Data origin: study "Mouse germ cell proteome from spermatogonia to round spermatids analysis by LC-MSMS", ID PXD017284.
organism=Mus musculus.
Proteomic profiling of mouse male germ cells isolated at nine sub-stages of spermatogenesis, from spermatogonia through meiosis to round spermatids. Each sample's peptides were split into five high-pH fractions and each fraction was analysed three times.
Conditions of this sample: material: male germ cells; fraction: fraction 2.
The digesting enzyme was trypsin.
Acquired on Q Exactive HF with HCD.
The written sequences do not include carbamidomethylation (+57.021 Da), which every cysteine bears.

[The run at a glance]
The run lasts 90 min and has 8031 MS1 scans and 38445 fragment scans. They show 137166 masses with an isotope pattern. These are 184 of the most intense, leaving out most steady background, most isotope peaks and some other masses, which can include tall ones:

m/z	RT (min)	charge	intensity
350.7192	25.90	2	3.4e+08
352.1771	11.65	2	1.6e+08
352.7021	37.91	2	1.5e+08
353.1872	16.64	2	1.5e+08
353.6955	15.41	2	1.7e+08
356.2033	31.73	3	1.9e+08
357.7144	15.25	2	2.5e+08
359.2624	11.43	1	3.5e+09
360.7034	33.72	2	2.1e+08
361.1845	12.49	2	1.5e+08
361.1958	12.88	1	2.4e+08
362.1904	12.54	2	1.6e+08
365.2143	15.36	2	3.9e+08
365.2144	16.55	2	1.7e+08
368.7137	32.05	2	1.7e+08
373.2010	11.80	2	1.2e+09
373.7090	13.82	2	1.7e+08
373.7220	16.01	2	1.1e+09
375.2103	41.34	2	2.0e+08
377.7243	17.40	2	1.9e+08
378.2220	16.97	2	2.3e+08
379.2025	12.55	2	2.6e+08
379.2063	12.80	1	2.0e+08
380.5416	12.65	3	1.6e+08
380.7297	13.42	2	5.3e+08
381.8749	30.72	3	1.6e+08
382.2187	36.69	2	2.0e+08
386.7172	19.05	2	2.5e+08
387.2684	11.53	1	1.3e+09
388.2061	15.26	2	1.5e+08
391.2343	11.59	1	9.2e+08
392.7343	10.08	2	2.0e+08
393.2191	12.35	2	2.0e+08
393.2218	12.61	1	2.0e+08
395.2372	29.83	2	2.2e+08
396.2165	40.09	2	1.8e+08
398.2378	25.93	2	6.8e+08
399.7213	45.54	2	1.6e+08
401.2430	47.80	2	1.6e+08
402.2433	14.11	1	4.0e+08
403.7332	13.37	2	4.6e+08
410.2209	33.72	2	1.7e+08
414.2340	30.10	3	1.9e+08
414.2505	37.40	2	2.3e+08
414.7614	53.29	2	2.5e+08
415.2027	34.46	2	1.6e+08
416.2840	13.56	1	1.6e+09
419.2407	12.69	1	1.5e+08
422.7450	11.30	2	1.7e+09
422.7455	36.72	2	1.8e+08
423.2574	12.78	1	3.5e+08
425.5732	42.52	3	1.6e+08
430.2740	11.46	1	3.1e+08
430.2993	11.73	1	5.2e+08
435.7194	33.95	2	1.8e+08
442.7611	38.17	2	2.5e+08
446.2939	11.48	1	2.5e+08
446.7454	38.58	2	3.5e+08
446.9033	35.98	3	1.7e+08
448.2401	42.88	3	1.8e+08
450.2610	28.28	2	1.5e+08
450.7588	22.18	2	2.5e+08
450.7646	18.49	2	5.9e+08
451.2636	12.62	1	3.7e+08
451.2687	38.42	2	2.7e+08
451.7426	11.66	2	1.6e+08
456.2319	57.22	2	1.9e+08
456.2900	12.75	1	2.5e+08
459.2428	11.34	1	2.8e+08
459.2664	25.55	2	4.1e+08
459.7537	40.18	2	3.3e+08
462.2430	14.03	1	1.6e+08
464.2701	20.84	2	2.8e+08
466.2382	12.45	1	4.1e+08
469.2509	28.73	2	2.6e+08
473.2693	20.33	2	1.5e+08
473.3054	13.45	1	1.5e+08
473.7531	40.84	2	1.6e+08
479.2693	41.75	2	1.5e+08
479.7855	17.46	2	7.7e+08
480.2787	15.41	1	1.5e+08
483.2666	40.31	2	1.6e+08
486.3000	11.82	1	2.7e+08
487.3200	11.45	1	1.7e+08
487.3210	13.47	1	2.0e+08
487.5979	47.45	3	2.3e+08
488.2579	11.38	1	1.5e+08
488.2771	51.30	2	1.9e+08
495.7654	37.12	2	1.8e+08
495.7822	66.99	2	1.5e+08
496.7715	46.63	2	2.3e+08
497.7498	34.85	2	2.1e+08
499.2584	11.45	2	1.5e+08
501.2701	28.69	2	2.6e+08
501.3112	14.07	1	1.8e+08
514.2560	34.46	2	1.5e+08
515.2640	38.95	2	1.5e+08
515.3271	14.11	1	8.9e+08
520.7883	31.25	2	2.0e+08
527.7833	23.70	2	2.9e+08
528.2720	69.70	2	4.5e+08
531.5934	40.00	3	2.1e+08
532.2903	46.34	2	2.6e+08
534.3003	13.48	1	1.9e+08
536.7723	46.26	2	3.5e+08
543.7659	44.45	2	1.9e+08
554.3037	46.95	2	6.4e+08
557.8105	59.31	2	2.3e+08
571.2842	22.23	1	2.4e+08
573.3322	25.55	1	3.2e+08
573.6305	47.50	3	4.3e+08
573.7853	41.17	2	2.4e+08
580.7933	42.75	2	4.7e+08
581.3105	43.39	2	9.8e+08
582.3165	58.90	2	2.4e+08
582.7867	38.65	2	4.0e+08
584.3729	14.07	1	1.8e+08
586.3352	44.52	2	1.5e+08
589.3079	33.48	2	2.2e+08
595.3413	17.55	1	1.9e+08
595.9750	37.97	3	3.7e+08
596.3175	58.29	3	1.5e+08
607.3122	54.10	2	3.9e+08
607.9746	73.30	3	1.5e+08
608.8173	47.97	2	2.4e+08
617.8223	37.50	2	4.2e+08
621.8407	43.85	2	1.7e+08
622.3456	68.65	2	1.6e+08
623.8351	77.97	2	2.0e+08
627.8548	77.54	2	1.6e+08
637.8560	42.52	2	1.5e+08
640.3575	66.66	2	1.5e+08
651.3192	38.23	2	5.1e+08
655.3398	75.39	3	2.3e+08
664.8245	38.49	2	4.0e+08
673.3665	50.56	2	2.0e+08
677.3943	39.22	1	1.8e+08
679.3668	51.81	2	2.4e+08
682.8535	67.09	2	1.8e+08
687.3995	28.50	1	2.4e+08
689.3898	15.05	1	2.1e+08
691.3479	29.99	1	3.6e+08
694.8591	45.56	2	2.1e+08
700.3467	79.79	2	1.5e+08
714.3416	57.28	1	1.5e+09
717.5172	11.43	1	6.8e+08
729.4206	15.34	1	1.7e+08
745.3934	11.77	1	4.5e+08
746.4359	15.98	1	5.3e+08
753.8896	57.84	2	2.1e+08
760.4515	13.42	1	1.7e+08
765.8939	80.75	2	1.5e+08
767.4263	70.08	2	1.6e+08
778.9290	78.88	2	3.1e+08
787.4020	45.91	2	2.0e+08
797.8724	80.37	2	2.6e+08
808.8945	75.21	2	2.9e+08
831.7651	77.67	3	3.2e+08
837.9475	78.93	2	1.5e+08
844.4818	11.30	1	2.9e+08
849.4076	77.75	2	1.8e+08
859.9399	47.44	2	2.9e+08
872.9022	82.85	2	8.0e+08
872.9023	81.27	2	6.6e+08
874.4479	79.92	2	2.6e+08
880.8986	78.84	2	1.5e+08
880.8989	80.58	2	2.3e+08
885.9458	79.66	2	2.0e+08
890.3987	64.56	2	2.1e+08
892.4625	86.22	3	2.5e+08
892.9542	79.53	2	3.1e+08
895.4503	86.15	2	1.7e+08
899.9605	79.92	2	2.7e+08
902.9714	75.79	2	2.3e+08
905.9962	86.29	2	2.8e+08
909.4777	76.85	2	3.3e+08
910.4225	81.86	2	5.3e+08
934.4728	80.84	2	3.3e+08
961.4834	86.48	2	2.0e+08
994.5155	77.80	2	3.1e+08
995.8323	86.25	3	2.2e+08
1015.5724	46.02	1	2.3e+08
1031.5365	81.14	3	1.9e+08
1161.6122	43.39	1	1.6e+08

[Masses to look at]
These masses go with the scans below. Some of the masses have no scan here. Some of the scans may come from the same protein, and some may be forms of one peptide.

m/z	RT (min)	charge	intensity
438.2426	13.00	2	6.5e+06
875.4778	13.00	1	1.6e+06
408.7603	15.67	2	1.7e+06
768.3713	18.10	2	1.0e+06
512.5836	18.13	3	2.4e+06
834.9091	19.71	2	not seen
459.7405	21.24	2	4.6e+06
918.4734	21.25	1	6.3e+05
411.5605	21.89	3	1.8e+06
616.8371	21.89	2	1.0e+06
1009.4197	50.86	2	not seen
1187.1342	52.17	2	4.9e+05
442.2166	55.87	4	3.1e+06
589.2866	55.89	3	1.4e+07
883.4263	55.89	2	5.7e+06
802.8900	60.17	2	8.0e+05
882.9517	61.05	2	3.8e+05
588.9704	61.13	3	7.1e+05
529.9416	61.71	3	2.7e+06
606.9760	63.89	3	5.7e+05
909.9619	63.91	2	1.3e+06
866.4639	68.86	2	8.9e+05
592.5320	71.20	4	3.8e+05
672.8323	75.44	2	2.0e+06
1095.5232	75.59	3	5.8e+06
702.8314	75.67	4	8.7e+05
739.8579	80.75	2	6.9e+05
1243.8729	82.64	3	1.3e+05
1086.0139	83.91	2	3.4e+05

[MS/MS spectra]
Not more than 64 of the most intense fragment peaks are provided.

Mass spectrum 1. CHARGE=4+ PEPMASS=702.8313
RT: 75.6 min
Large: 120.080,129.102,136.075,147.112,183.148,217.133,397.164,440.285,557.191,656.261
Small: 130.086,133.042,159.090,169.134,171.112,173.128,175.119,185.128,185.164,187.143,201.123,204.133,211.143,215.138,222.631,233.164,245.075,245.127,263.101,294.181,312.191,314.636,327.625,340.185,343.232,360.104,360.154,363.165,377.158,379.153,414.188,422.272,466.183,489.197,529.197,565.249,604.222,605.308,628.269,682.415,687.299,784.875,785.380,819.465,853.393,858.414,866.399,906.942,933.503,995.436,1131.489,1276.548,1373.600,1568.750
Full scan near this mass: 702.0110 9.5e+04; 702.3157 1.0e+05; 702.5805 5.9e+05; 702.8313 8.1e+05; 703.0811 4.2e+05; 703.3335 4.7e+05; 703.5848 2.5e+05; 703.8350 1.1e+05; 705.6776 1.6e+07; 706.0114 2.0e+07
Putative peptide: no peptide assigned

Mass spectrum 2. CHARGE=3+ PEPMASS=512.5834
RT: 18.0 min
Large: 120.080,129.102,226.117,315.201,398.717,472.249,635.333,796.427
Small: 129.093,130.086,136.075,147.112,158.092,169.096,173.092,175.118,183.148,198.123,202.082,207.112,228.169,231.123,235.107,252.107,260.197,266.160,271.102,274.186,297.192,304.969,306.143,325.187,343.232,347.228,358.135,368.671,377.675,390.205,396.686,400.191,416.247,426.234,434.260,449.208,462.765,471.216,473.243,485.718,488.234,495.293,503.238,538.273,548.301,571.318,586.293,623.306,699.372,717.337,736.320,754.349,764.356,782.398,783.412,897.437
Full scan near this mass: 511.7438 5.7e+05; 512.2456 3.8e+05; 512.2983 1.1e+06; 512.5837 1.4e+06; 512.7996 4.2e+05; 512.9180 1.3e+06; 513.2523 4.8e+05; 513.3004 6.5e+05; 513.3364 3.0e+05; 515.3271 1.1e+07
Putative peptide: KHNTGTDFSNSSIK
Confidence in the match: high
Close rivals: none
Protein: Deubiquitinating protein VCPIP1 (Vcpip1, Q8CDG3)
Matched peaks: 147.112 = y1+; 260.197 = y2+; 347.228 = y3+; 434.260 = y4+; 548.301 = y5+; 635.333 = y6+; 782.398 = y7+; 897.437 = y8+; 266.160 = b2+; 538.273 = b5+; 754.349 = b7+; 377.675 = b7++; 129.102 = y1-H2O+; 130.086 = y1-NH3+; 416.247 = y4-H2O+; 368.671 = b7-H2O++; 485.718 = b9-H2O++; 120.080 = imm(F)

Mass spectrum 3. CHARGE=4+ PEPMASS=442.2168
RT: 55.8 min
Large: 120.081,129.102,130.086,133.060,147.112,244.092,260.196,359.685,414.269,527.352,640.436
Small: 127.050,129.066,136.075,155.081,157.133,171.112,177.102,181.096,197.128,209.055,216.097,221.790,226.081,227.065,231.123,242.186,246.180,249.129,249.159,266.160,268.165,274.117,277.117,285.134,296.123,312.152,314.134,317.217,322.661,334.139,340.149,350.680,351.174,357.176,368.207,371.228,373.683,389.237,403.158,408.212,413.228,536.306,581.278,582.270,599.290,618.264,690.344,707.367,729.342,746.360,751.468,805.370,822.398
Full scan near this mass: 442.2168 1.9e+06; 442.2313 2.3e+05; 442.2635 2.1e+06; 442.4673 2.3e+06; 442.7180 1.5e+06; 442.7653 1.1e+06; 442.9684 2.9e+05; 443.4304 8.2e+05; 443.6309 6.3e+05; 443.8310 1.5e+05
Putative peptide: KHFEGFPTDGNFELK
Confidence in the match: high
Close rivals: none
Protein: Prostaglandin reductase 1 (Ptgr1, Q91YR9)
Matched peaks: 147.112 = y1+; 260.196 = y2+; 389.237 = y3+; 536.306 = y4+; 707.367 = y6+; 822.398 = y7+; 266.160 = b2+; 413.228 = b3+; 599.290 = b5+; 746.360 = b6+; 373.683 = b6++; 129.102 = y1-H2O+; 130.086 = y1-NH3+; 242.186 = y2-H2O+; 371.228 = y3-H2O+; 690.344 = y6-NH3+; 805.370 = y7-NH3+; 581.278 = b5-H2O+; 582.270 = b5-NH3+; 296.123 = internal PTD-H2O; 314.134 = internal PTD; 334.139 = internal FEG; 120.081 = imm(F)

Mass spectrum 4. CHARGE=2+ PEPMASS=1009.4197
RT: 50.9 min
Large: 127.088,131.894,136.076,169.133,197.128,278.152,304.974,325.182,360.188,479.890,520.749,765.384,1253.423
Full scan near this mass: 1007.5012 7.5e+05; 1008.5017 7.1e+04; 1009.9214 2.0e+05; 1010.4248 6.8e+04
Putative peptide: AMM[+15.9949]SQSGHEYDPINYMK
Confidence in the match: low
Close rivals: AM[+15.9949]MSQSGHEYDPINYMK (very low)
Same sequence; the site is what is uncertain.
Protein: E3 ubiquitin-protein ligase RBBP6 (Rbbp6, P97868), if the peptide is right
Matched peaks under the best match: 278.152 = y2+; 765.384 = y6+; 136.076 = imm(Y)

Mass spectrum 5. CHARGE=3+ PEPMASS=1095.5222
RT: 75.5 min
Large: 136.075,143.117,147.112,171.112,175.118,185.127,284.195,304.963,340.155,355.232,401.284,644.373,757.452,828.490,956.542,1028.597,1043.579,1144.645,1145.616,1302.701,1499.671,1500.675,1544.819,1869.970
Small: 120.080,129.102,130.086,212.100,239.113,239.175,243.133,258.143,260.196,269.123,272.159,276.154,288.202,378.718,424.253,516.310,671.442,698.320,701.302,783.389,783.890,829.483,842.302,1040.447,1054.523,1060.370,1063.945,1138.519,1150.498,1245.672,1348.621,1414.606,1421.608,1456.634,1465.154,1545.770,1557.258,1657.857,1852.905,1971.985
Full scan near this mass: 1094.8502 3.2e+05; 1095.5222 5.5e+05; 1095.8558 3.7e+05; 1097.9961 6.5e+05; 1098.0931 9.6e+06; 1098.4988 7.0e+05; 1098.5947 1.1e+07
Putative peptide: unknown

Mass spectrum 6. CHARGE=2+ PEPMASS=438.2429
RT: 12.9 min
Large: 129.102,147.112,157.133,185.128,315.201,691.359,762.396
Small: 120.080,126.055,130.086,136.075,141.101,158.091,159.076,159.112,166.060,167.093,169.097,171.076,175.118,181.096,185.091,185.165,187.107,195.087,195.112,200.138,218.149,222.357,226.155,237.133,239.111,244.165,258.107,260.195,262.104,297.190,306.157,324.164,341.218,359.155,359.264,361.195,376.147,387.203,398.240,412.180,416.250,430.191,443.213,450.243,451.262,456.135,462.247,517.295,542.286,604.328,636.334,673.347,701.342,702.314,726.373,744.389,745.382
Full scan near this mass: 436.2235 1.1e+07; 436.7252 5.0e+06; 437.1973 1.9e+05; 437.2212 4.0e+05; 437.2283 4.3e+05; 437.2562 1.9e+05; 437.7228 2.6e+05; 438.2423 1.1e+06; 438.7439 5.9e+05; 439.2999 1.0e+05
Putative peptide: IASSTTPAK
Confidence in the match: high
Close rivals: none
Protein: E3 ubiquitin-protein ligase RBBP6 (Rbbp6, P97868)
Matched peaks: 147.112 = y1+; 218.149 = y2+; 315.201 = y3+; 416.250 = y4+; 517.295 = y5+; 604.328 = y6+; 691.359 = y7+; 762.396 = y8+; 185.128 = b2+; 129.102 = y1-H2O+; 130.086 = y1-NH3+; 200.138 = y2-H2O+; 297.190 = y3-H2O+; 398.240 = y4-H2O+; 673.347 = y7-H2O+; 744.389 = y8-H2O+; 157.133 = a2+; 244.165 = a3+; 141.101 = internal PA-CO; 159.076 = internal AS; 169.097 = internal PA

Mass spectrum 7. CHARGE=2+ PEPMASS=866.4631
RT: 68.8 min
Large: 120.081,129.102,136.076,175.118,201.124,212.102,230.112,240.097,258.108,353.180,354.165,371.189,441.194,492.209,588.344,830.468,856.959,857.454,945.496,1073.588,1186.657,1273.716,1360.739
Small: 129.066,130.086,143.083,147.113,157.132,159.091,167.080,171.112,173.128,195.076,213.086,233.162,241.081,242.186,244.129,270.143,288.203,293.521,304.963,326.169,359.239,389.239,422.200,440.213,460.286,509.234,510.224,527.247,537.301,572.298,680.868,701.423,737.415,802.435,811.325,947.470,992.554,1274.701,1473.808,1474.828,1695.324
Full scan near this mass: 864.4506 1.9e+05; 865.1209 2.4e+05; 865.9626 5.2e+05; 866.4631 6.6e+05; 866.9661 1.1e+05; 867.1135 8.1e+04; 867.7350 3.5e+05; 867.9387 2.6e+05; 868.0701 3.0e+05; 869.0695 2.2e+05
Putative peptide: not identified

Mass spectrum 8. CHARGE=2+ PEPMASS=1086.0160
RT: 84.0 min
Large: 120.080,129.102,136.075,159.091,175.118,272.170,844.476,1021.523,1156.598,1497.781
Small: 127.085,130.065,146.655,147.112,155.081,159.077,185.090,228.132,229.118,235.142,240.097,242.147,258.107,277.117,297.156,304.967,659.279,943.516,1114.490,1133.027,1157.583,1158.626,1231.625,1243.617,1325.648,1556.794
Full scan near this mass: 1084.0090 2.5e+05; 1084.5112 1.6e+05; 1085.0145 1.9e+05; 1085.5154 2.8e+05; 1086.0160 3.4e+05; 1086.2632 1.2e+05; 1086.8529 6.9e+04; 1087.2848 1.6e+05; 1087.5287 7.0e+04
Putative peptide: not identified

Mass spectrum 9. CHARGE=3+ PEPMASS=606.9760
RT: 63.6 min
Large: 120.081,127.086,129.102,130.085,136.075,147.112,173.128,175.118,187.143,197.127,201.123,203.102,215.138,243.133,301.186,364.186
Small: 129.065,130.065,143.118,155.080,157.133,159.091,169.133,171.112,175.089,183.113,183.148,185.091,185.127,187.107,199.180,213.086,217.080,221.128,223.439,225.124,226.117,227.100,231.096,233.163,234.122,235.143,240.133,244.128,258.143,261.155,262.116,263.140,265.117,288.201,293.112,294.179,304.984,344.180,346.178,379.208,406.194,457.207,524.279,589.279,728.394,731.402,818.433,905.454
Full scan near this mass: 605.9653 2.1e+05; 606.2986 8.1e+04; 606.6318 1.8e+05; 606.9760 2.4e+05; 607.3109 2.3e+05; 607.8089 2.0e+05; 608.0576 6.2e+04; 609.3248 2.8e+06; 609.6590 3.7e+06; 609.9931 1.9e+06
Putative peptide: TEPPVFTAASSNSELIR
Confidence in the match: fairly high
Close rivals: none
Protein: Deubiquitinating protein VCPIP1 (Vcpip1, Q8CDG3)
Matched peaks: 175.118 = y1+; 288.201 = y2+; 731.402 = y6+; 818.433 = y7+; 231.096 = b2+; 213.086 = b2-H2O+; 203.102 = a2+; 226.117 = internal TAA-H2O; 244.128 = internal TAA; 294.179 = internal PPV; 120.081 = imm(F)

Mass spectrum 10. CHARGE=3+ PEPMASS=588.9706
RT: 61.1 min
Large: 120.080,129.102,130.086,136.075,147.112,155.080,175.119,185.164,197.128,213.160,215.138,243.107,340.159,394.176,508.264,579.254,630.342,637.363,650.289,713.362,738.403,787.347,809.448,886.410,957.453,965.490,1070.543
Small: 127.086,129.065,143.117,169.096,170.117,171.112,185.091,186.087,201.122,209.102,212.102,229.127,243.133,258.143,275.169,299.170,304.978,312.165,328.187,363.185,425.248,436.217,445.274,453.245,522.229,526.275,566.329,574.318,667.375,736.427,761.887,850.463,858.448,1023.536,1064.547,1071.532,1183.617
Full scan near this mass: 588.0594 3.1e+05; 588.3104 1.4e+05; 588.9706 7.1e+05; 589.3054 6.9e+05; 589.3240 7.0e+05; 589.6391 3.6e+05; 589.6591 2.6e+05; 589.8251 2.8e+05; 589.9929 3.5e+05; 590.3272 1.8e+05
Putative peptide: ELPGGQLLAVHAGSMER
Confidence in the match: high
Close rivals: none
Protein: CDK2-associated and cullin domain-containing protein 1 (Cacul1, Q8R0X2)
Matched peaks: 175.119 = y1+; 522.229 = y4+; 579.254 = y5+; 650.289 = y6+; 787.347 = y7+; 394.176 = y7++; 886.410 = y8+; 957.453 = y9+; 1070.543 = y10+; 1183.617 = y11+; 713.362 = y14++; 761.887 = y15++; 508.264 = y15+++; 243.133 = b2+; 436.217 = b5-H2O+; 215.138 = a2+; 212.102 = internal PGG; 243.107 = internal GGQ; 299.170 = internal GQL; 340.159 = internal PGGQ; 453.245 = internal PGGQL; 566.329 = internal PGGQLL

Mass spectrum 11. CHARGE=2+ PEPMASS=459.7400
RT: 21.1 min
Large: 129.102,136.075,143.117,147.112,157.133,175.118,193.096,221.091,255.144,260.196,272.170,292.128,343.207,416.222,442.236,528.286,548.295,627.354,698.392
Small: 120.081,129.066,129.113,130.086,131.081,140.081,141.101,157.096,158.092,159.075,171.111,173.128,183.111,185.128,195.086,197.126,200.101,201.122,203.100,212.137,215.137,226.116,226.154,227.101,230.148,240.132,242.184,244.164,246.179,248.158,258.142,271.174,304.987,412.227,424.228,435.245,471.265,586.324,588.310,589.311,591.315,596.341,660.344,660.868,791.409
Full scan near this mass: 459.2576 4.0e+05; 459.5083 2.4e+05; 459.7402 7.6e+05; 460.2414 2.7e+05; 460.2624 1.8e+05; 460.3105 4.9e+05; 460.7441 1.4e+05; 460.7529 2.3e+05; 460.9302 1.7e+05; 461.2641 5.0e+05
Putative peptide: GYAVGAQPR
Confidence in the match: high
Close rivals: none
Protein: E3 ubiquitin-protein ligase RBBP6 (Rbbp6, P97868)
Matched peaks: 175.118 = y1+; 272.170 = y2+; 471.265 = y4+; 528.286 = y5+; 627.354 = y6+; 698.392 = y7+; 221.091 = b2+; 292.128 = b3+; 158.092 = y1-NH3+; 255.144 = y2-NH3+; 193.096 = a2+; 129.066 = internal GA; 129.102 = internal VG-CO; 143.117 = internal AV-CO; 157.096 = internal VG; 171.111 = internal AV; 200.101 = internal AQ; 226.116 = internal QP; 129.113 = imm(R); 136.075 = imm(Y)

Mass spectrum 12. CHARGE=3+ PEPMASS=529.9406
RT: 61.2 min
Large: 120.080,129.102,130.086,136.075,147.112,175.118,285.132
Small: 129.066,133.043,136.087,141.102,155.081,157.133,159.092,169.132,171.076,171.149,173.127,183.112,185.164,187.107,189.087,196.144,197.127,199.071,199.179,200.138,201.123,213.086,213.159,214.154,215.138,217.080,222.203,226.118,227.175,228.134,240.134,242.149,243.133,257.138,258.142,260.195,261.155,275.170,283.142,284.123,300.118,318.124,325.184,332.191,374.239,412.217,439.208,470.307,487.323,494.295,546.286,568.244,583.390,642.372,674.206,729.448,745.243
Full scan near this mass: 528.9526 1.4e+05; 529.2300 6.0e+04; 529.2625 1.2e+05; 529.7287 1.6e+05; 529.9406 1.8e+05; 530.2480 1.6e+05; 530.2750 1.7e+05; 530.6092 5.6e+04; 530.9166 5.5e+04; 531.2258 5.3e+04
Putative peptide: HFPGEFGSEILVQK
Confidence in the match: high
Close rivals: none
Protein: Deubiquitinating protein VCPIP1 (Vcpip1, Q8CDG3)
Matched peaks: 147.112 = y1+; 275.170 = y2+; 374.239 = y3+; 487.323 = y4+; 729.448 = y6+; 285.132 = b2+; 439.208 = b4+; 568.244 = b5+; 129.102 = y1-H2O+; 130.086 = y1-NH3+; 258.142 = y2-NH3+; 583.390 = y5-NH3+; 257.138 = a2+; 284.123 = internal PGE; 120.080 = imm(F)

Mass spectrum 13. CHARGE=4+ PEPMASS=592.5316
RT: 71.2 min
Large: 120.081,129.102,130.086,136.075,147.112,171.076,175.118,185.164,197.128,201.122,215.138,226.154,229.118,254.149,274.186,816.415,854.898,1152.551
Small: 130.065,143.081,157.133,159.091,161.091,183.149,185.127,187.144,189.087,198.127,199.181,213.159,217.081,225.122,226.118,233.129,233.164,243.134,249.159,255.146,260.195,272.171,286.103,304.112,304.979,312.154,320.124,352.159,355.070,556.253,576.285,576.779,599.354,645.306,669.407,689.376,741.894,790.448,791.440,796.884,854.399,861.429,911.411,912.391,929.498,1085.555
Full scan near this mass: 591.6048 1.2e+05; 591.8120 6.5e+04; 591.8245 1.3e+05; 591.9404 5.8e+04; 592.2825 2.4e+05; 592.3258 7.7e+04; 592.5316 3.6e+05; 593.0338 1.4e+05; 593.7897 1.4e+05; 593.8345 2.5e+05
Putative peptide: ELSTDIDGFVHPGHGDLSGWAR selected as M+1
Confidence in the match: fairly high
Close rivals: none
Protein: Uracil-DNA glycosylase (Ung, P97931)
Matched peaks: 175.118 = y1+; 576.285 = y5+; 689.376 = y6+; 861.429 = y8+; 1152.551 = y11+; 576.779 = y11++; 645.306 = y12++; 796.884 = y15++; 854.399 = y16++; 243.134 = b2+; 225.122 = b2-H2O+; 312.154 = b3-H2O+; 215.138 = a2+; 286.103 = internal STD-H2O; 304.112 = internal STD; 320.124 = internal DGF; 120.081 = imm(F); 159.091 = imm(W); 854.898 = y16++ M+1

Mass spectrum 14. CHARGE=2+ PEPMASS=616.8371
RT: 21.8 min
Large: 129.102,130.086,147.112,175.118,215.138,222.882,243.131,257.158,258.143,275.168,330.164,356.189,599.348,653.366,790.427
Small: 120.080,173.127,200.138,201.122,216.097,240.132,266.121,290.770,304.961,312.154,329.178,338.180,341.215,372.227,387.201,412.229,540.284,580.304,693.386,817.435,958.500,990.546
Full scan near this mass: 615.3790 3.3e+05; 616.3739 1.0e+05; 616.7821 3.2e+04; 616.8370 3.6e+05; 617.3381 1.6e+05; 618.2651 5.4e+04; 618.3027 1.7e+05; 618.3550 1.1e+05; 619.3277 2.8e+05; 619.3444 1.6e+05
Putative peptide: LESLHLQHQK
Confidence in the match: high
Close rivals: none
Protein: Uncharacterized protein CXorf38 homolog (Q8C5K5)
Matched peaks: 147.112 = y1+; 275.168 = y2+; 412.229 = y3+; 540.284 = y4+; 653.366 = y5+; 790.427 = y6+; 990.546 = y8+; 243.131 = b2+; 330.164 = b3+; 580.304 = b5+; 693.386 = b6+; 958.500 = b8+; 129.102 = y1-H2O+; 130.086 = y1-NH3+; 257.158 = y2-H2O+; 258.143 = y2-NH3+; 387.201 = y6-NH3++; 312.154 = b3-H2O+; 215.138 = a2+; 173.127 = internal SL-CO; 201.122 = internal SL; 266.121 = internal QH; 338.180 = internal SLH

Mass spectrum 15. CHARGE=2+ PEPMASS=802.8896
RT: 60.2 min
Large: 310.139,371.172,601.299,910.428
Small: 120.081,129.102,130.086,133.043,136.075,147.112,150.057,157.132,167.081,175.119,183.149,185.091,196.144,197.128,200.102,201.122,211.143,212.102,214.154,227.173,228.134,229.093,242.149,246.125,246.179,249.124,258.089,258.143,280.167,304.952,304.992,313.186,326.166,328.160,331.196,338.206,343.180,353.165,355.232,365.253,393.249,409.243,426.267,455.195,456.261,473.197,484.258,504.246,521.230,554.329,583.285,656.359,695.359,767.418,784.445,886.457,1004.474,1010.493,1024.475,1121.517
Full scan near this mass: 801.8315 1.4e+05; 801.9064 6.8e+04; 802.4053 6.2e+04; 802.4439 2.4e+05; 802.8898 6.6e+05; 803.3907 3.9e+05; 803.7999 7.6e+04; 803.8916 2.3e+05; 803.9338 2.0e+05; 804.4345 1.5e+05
Putative peptide: LPCIPNPPDPPMEK
Confidence in the match: high
Close rivals: none
Protein: E3 ubiquitin-protein ligase RBBP6 (Rbbp6, P97868)
Matched peaks: 147.112 = y1+; 504.246 = y4+; 601.299 = y5+; 910.428 = y8+; 1024.475 = y9+; 1121.517 = y10+; 211.143 = b2+; 371.172 = b3+; 484.258 = b4+; 695.359 = b6+; 1004.474 = b9+; 129.102 = y1-H2O+; 130.086 = y1-NH3+; 258.143 = y2-H2O+; 583.285 = y5-H2O+; 353.165 = b3-H2O+; 183.149 = a2+; 343.180 = a3+; 456.261 = a4+; 212.102 = internal PN; 258.089 = internal PC; 310.139 = internal PPD; 455.195 = internal PPME; 521.230 = internal PNPPD; 133.043 = imm(C(cam))

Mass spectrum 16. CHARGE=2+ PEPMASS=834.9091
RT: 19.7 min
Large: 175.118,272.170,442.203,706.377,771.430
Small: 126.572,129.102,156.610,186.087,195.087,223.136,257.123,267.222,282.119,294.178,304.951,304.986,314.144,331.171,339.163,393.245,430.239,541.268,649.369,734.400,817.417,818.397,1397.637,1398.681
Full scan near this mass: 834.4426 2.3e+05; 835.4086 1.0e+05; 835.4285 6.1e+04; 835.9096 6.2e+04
Putative peptide: GHSLGTASSHPHIDPR
Confidence in the match: fairly high
Close rivals: none
Protein: Deubiquitinating protein VCPIP1 (Vcpip1, Q8CDG3)
Matched peaks: 175.118 = y1+; 272.170 = y2+; 734.400 = y6+; 195.087 = b2+; 282.119 = b3+; 1397.637 = b14+

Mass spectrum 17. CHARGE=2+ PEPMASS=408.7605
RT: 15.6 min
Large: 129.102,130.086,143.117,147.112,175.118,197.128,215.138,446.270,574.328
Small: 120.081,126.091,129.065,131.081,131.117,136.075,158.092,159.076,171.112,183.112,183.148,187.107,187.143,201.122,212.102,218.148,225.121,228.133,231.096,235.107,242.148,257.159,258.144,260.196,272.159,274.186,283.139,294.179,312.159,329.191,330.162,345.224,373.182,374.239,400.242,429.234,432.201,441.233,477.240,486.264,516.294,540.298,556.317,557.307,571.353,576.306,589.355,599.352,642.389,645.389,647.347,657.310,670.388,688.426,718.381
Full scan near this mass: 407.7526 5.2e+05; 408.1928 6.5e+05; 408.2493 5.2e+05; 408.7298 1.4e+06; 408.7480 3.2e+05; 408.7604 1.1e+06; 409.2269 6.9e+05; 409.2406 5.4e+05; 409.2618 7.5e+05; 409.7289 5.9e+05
Putative peptide: KVTEVIK
Confidence in the match: fairly high
Close rivals: none
Protein: Uncharacterized protein CXorf38 homolog (Q8C5K5)
Matched peaks: 147.112 = y1+; 260.196 = y2+; 589.355 = y5+; 688.426 = y6+; 129.102 = y1-H2O+; 130.086 = y1-NH3+; 571.353 = y5-H2O+; 441.233 = b4-NH3+; 540.298 = b5-NH3+; 400.242 = precursor-NH3++

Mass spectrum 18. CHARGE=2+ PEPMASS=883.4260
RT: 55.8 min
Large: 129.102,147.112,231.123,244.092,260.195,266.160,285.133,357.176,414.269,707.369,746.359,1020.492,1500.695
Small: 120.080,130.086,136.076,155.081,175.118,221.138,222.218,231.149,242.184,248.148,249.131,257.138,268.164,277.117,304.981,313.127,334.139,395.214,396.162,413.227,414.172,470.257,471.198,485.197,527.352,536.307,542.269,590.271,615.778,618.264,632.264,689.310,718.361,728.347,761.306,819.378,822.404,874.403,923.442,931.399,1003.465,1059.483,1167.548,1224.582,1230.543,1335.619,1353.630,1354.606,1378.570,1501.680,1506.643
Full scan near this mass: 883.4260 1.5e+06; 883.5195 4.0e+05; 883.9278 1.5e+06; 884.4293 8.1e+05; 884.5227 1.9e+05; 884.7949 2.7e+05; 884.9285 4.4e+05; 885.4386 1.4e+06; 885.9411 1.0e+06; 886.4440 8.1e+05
The same neutral mass as scan 3, at another charge and at about the same time. Recurring here: that scan's b2+, b3+, b6+, y1+, y2+, y4+ and y6+.
Putative peptide: KHFEGFPTDGNFELK
Confidence in the match: high
Close rivals: none
Protein: Prostaglandin reductase 1 (Ptgr1, Q91YR9)
Matched peaks: 147.112 = y1+; 260.195 = y2+; 536.307 = y4+; 707.369 = y6+; 923.442 = y8+; 1020.492 = y9+; 1224.582 = y11+; 1353.630 = y12+; 1500.695 = y13+; 819.378 = y14++; 266.160 = b2+; 413.227 = b3+; 542.269 = b4+; 746.359 = b6+; 1059.483 = b9+; 1230.543 = b11+; 615.778 = b11++; 689.310 = b12++; 129.102 = y1-H2O+; 130.086 = y1-NH3+; 242.184 = y2-H2O+; 1003.465 = y9-NH3+; 1335.619 = y12-H2O+; 248.148 = b2-H2O+; 249.131 = b2-NH3+; 395.214 = b3-H2O+; 728.347 = b6-H2O+; 718.361 = a6+; 257.138 = internal HF-CO; 277.117 = internal FE; 285.133 = internal HF; 334.139 = internal FEG; 396.162 = internal HFE-H2O; 414.172 = internal HFE; 471.198 = internal HFEG; 485.197 = internal PTDGN; 632.264 = internal PTDGNF; 120.080 = imm(F)

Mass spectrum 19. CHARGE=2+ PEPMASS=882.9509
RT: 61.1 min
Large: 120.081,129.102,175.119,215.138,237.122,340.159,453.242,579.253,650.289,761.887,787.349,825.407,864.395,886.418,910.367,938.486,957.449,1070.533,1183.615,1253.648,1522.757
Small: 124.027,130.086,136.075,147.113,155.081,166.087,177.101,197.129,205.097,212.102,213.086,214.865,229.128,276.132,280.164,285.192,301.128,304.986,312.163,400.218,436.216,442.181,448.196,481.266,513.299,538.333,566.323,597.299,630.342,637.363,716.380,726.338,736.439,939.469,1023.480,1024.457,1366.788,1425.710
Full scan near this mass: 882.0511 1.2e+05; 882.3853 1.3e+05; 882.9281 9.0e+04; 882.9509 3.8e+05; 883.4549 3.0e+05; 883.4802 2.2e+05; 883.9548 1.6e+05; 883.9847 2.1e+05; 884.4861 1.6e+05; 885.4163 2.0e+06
The same neutral mass as scan 10, in a different charge state and at about the same time. The peaks in common include scan 10's y5+, y6+, y7+, y8+, y9+, y10+, y11+ and y15++.
Putative peptide: ELPGGQLLAVHAGSMER
Confidence in the match: high
Close rivals: none
Protein: CDK2-associated and cullin domain-containing protein 1 (Cacul1, Q8R0X2)
Matched peaks: 175.119 = y1+; 579.253 = y5+; 650.289 = y6+; 787.349 = y7+; 886.418 = y8+; 957.449 = y9+; 1070.533 = y10+; 1183.615 = y11+; 1425.710 = y14+; 1522.757 = y15+; 761.887 = y15++; 436.216 = b5-H2O+; 215.138 = a2+; 155.081 = internal PG; 212.102 = internal PGG; 340.159 = internal PGGQ; 453.242 = internal PGGQL; 566.323 = internal PGGQLL

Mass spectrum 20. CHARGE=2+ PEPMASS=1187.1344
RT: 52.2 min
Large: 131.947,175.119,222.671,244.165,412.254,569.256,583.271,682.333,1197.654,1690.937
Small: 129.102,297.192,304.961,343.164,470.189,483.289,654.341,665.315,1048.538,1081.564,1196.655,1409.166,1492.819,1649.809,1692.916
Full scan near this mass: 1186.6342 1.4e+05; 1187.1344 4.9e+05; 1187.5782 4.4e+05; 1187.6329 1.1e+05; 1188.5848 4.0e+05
Putative peptide: IPENEVPTPAKPVTDLTSAPAPK selected as M+1
Confidence in the match: fairly high
Close rivals: none
Protein: Intersectin-1 (Itsn1, Q9Z0R4)
Matched peaks: 244.165 = y2+; 412.254 = y4+; 483.289 = y5+; 1196.655 = y12+; 1492.819 = y15+; 1690.937 = y17+; 1081.564 = y21++; 583.271 = b5+; 682.333 = b6+; 1048.538 = b10+; 129.102 = y1-H2O+; 297.192 = y3-H2O+; 654.341 = y7-NH3+; 665.315 = b6-NH3+; 470.189 = internal PENE; 569.256 = internal PENEV; 1197.654 = y12+ M+1

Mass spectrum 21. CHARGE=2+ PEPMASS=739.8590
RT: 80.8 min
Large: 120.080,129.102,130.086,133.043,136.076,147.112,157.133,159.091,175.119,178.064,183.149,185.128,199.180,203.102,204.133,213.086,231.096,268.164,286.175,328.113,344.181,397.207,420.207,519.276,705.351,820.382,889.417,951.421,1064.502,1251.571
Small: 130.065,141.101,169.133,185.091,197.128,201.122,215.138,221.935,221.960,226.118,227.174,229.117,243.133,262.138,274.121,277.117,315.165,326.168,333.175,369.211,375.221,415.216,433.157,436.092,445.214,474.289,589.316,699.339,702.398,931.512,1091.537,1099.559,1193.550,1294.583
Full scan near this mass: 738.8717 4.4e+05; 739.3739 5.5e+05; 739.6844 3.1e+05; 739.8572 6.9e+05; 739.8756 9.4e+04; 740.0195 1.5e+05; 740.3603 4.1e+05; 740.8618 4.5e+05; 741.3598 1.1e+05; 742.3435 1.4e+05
Putative peptide: ALTELMN[+0.9840]WVSEGK
Confidence in the match: high
Close rivals: none
Protein: Prostaglandin reductase 1 (Ptgr1, Q91YR9)
Matched peaks: 147.112 = y1+; 204.133 = y2+; 333.175 = y3+; 420.207 = y4+; 519.276 = y5+; 705.351 = y6+; 820.382 = y7+; 951.421 = y8+; 1064.502 = y9+; 1193.550 = y10+; 1294.583 = y11+; 185.128 = b2+; 286.175 = b3+; 415.216 = b4+; 129.102 = y1-H2O+; 130.086 = y1-NH3+; 315.165 = y3-H2O+; 268.164 = b3-H2O+; 397.207 = b4-H2O+; 157.133 = a2+; 197.128 = internal LT-H2O; 203.102 = internal TE-CO; 213.086 = internal TE-H2O; 215.138 = internal LT; 231.096 = internal TE; 243.133 = internal EL; 326.168 = internal LTE-H2O; 344.181 = internal LTE; 159.091 = imm(W)

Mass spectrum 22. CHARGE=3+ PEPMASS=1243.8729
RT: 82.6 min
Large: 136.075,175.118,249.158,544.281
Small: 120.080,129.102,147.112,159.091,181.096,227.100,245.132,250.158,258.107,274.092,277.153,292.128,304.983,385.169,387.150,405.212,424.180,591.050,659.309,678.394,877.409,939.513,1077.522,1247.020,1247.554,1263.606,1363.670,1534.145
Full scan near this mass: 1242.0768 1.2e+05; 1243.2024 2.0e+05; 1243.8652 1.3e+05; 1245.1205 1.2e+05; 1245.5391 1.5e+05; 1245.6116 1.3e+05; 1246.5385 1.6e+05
Putative peptide: none found

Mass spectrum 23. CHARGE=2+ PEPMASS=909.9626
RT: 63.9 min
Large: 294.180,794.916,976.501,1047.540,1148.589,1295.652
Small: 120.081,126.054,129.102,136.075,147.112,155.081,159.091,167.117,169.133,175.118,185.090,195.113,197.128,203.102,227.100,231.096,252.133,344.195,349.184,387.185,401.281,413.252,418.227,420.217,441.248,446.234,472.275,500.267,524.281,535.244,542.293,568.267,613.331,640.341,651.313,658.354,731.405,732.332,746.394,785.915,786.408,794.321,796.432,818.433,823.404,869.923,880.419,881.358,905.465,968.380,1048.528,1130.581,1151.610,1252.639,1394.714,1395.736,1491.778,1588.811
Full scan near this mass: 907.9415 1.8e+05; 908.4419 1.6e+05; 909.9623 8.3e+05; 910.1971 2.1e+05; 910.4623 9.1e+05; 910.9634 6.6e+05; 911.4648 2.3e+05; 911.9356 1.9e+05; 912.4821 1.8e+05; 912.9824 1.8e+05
The same neutral mass as scan 9, in a different charge state and at about the same time. The peaks in common include that scan's b2+, y1+, y6+ and y7+.
Putative peptide: TEPPVFTAASSNSELIR
Confidence in the match: high
Close rivals: none
Protein: Deubiquitinating protein VCPIP1 (Vcpip1, Q8CDG3)
Matched peaks: 175.118 = y1+; 401.281 = y3+; 731.405 = y6+; 818.433 = y7+; 905.465 = y8+; 976.501 = y9+; 1047.540 = y10+; 1148.589 = y11+; 1295.652 = y12+; 1394.714 = y13+; 1491.778 = y14+; 746.394 = y14++; 1588.811 = y15+; 794.916 = y15++; 231.096 = b2+; 1130.581 = y11-H2O+; 785.915 = y15-H2O++; 786.408 = y15-NH3++; 203.102 = a2+; 167.117 = internal PP-CO; 169.133 = internal PV-CO; 195.113 = internal PP; 197.128 = internal PV; 227.100 = internal EP; 294.180 = internal PPV; 344.195 = internal PVF; 441.248 = internal PPVF; 542.293 = internal PPVFT; 613.331 = internal PPVFTA; 120.081 = imm(F)

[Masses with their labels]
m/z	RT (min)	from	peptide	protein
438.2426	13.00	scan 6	IASSTTPAK	Rbbp6
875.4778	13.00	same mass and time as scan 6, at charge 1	IASSTTPAK	Rbbp6
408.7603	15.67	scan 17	KVTEVIK	Uncharacterized protein CXorf38 homolog (Q8C5K5)
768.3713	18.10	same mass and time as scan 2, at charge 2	KHNTGTDFSNSSIK	Vcpip1
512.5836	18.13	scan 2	KHNTGTDFSNSSIK	Vcpip1
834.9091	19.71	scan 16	GHSLGTASSHPHIDPR	Vcpip1
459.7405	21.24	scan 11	GYAVGAQPR	Rbbp6
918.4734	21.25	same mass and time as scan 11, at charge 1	GYAVGAQPR	Rbbp6
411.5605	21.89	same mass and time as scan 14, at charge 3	LESLHLQHQK	Uncharacterized protein CXorf38 homolog (Q8C5K5)
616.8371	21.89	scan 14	LESLHLQHQK	Uncharacterized protein CXorf38 homolog (Q8C5K5)
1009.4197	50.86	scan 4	AMM[+15.9949]SQSGHEYDPINYMK (only a guess)	Rbbp6, if the peptide is right
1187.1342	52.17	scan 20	IPENEVPTPAKPVTDLTSAPAPK selected as M+1	Itsn1
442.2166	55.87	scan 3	KHFEGFPTDGNFELK	Ptgr1
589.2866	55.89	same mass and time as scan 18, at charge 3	KHFEGFPTDGNFELK	Ptgr1
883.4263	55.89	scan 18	KHFEGFPTDGNFELK	Ptgr1
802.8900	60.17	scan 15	LPCIPNPPDPPMEK	Rbbp6
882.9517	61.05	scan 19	ELPGGQLLAVHAGSMER	Cacul1
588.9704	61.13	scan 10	ELPGGQLLAVHAGSMER	Cacul1
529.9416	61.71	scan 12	HFPGEFGSEILVQK	Vcpip1
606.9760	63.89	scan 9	TEPPVFTAASSNSELIR	Vcpip1
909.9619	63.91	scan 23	TEPPVFTAASSNSELIR	Vcpip1
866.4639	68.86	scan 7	unknown	-
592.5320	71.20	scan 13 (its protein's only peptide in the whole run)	ELSTDIDGFVHPGHGDLSGWAR selected as M+1	Ung (rests on one peptide)
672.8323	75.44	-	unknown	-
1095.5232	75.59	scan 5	unknown	-
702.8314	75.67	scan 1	unknown	-
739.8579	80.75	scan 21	ALTELMN[+0.9840]WVSEGK	Ptgr1
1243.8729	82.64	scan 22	unknown	-
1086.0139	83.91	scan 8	unknown	-

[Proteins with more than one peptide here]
- Scans 2, 9, 12, 16 and 23: 4 peptides of Deubiquitinating protein VCPIP1 (Vcpip1, Q8CDG3). These scans cover residues 632-645, 1028-1043 and 1052-1082 of its 1220 residues.
- Scans 3, 18 and 21: 2 peptides of Prostaglandin reductase 1 (Ptgr1, Q91YR9). These scans cover residues 11-25 and 283-295 of its 329 residues.
- Scans 6, 11 and 15: 3 peptides of E3 ubiquitin-protein ligase RBBP6 (Rbbp6, P97868). These scans cover residues 845-853, 1200-1208 and 1587-1600 of its 1790 residues. Scan 4 may belong here too.
- Scans 14 and 17: 2 peptides of Uncharacterized protein CXorf38 homolog (Q8C5K5). These scans cover residues 154-160 and 296-305 of its 320 residues.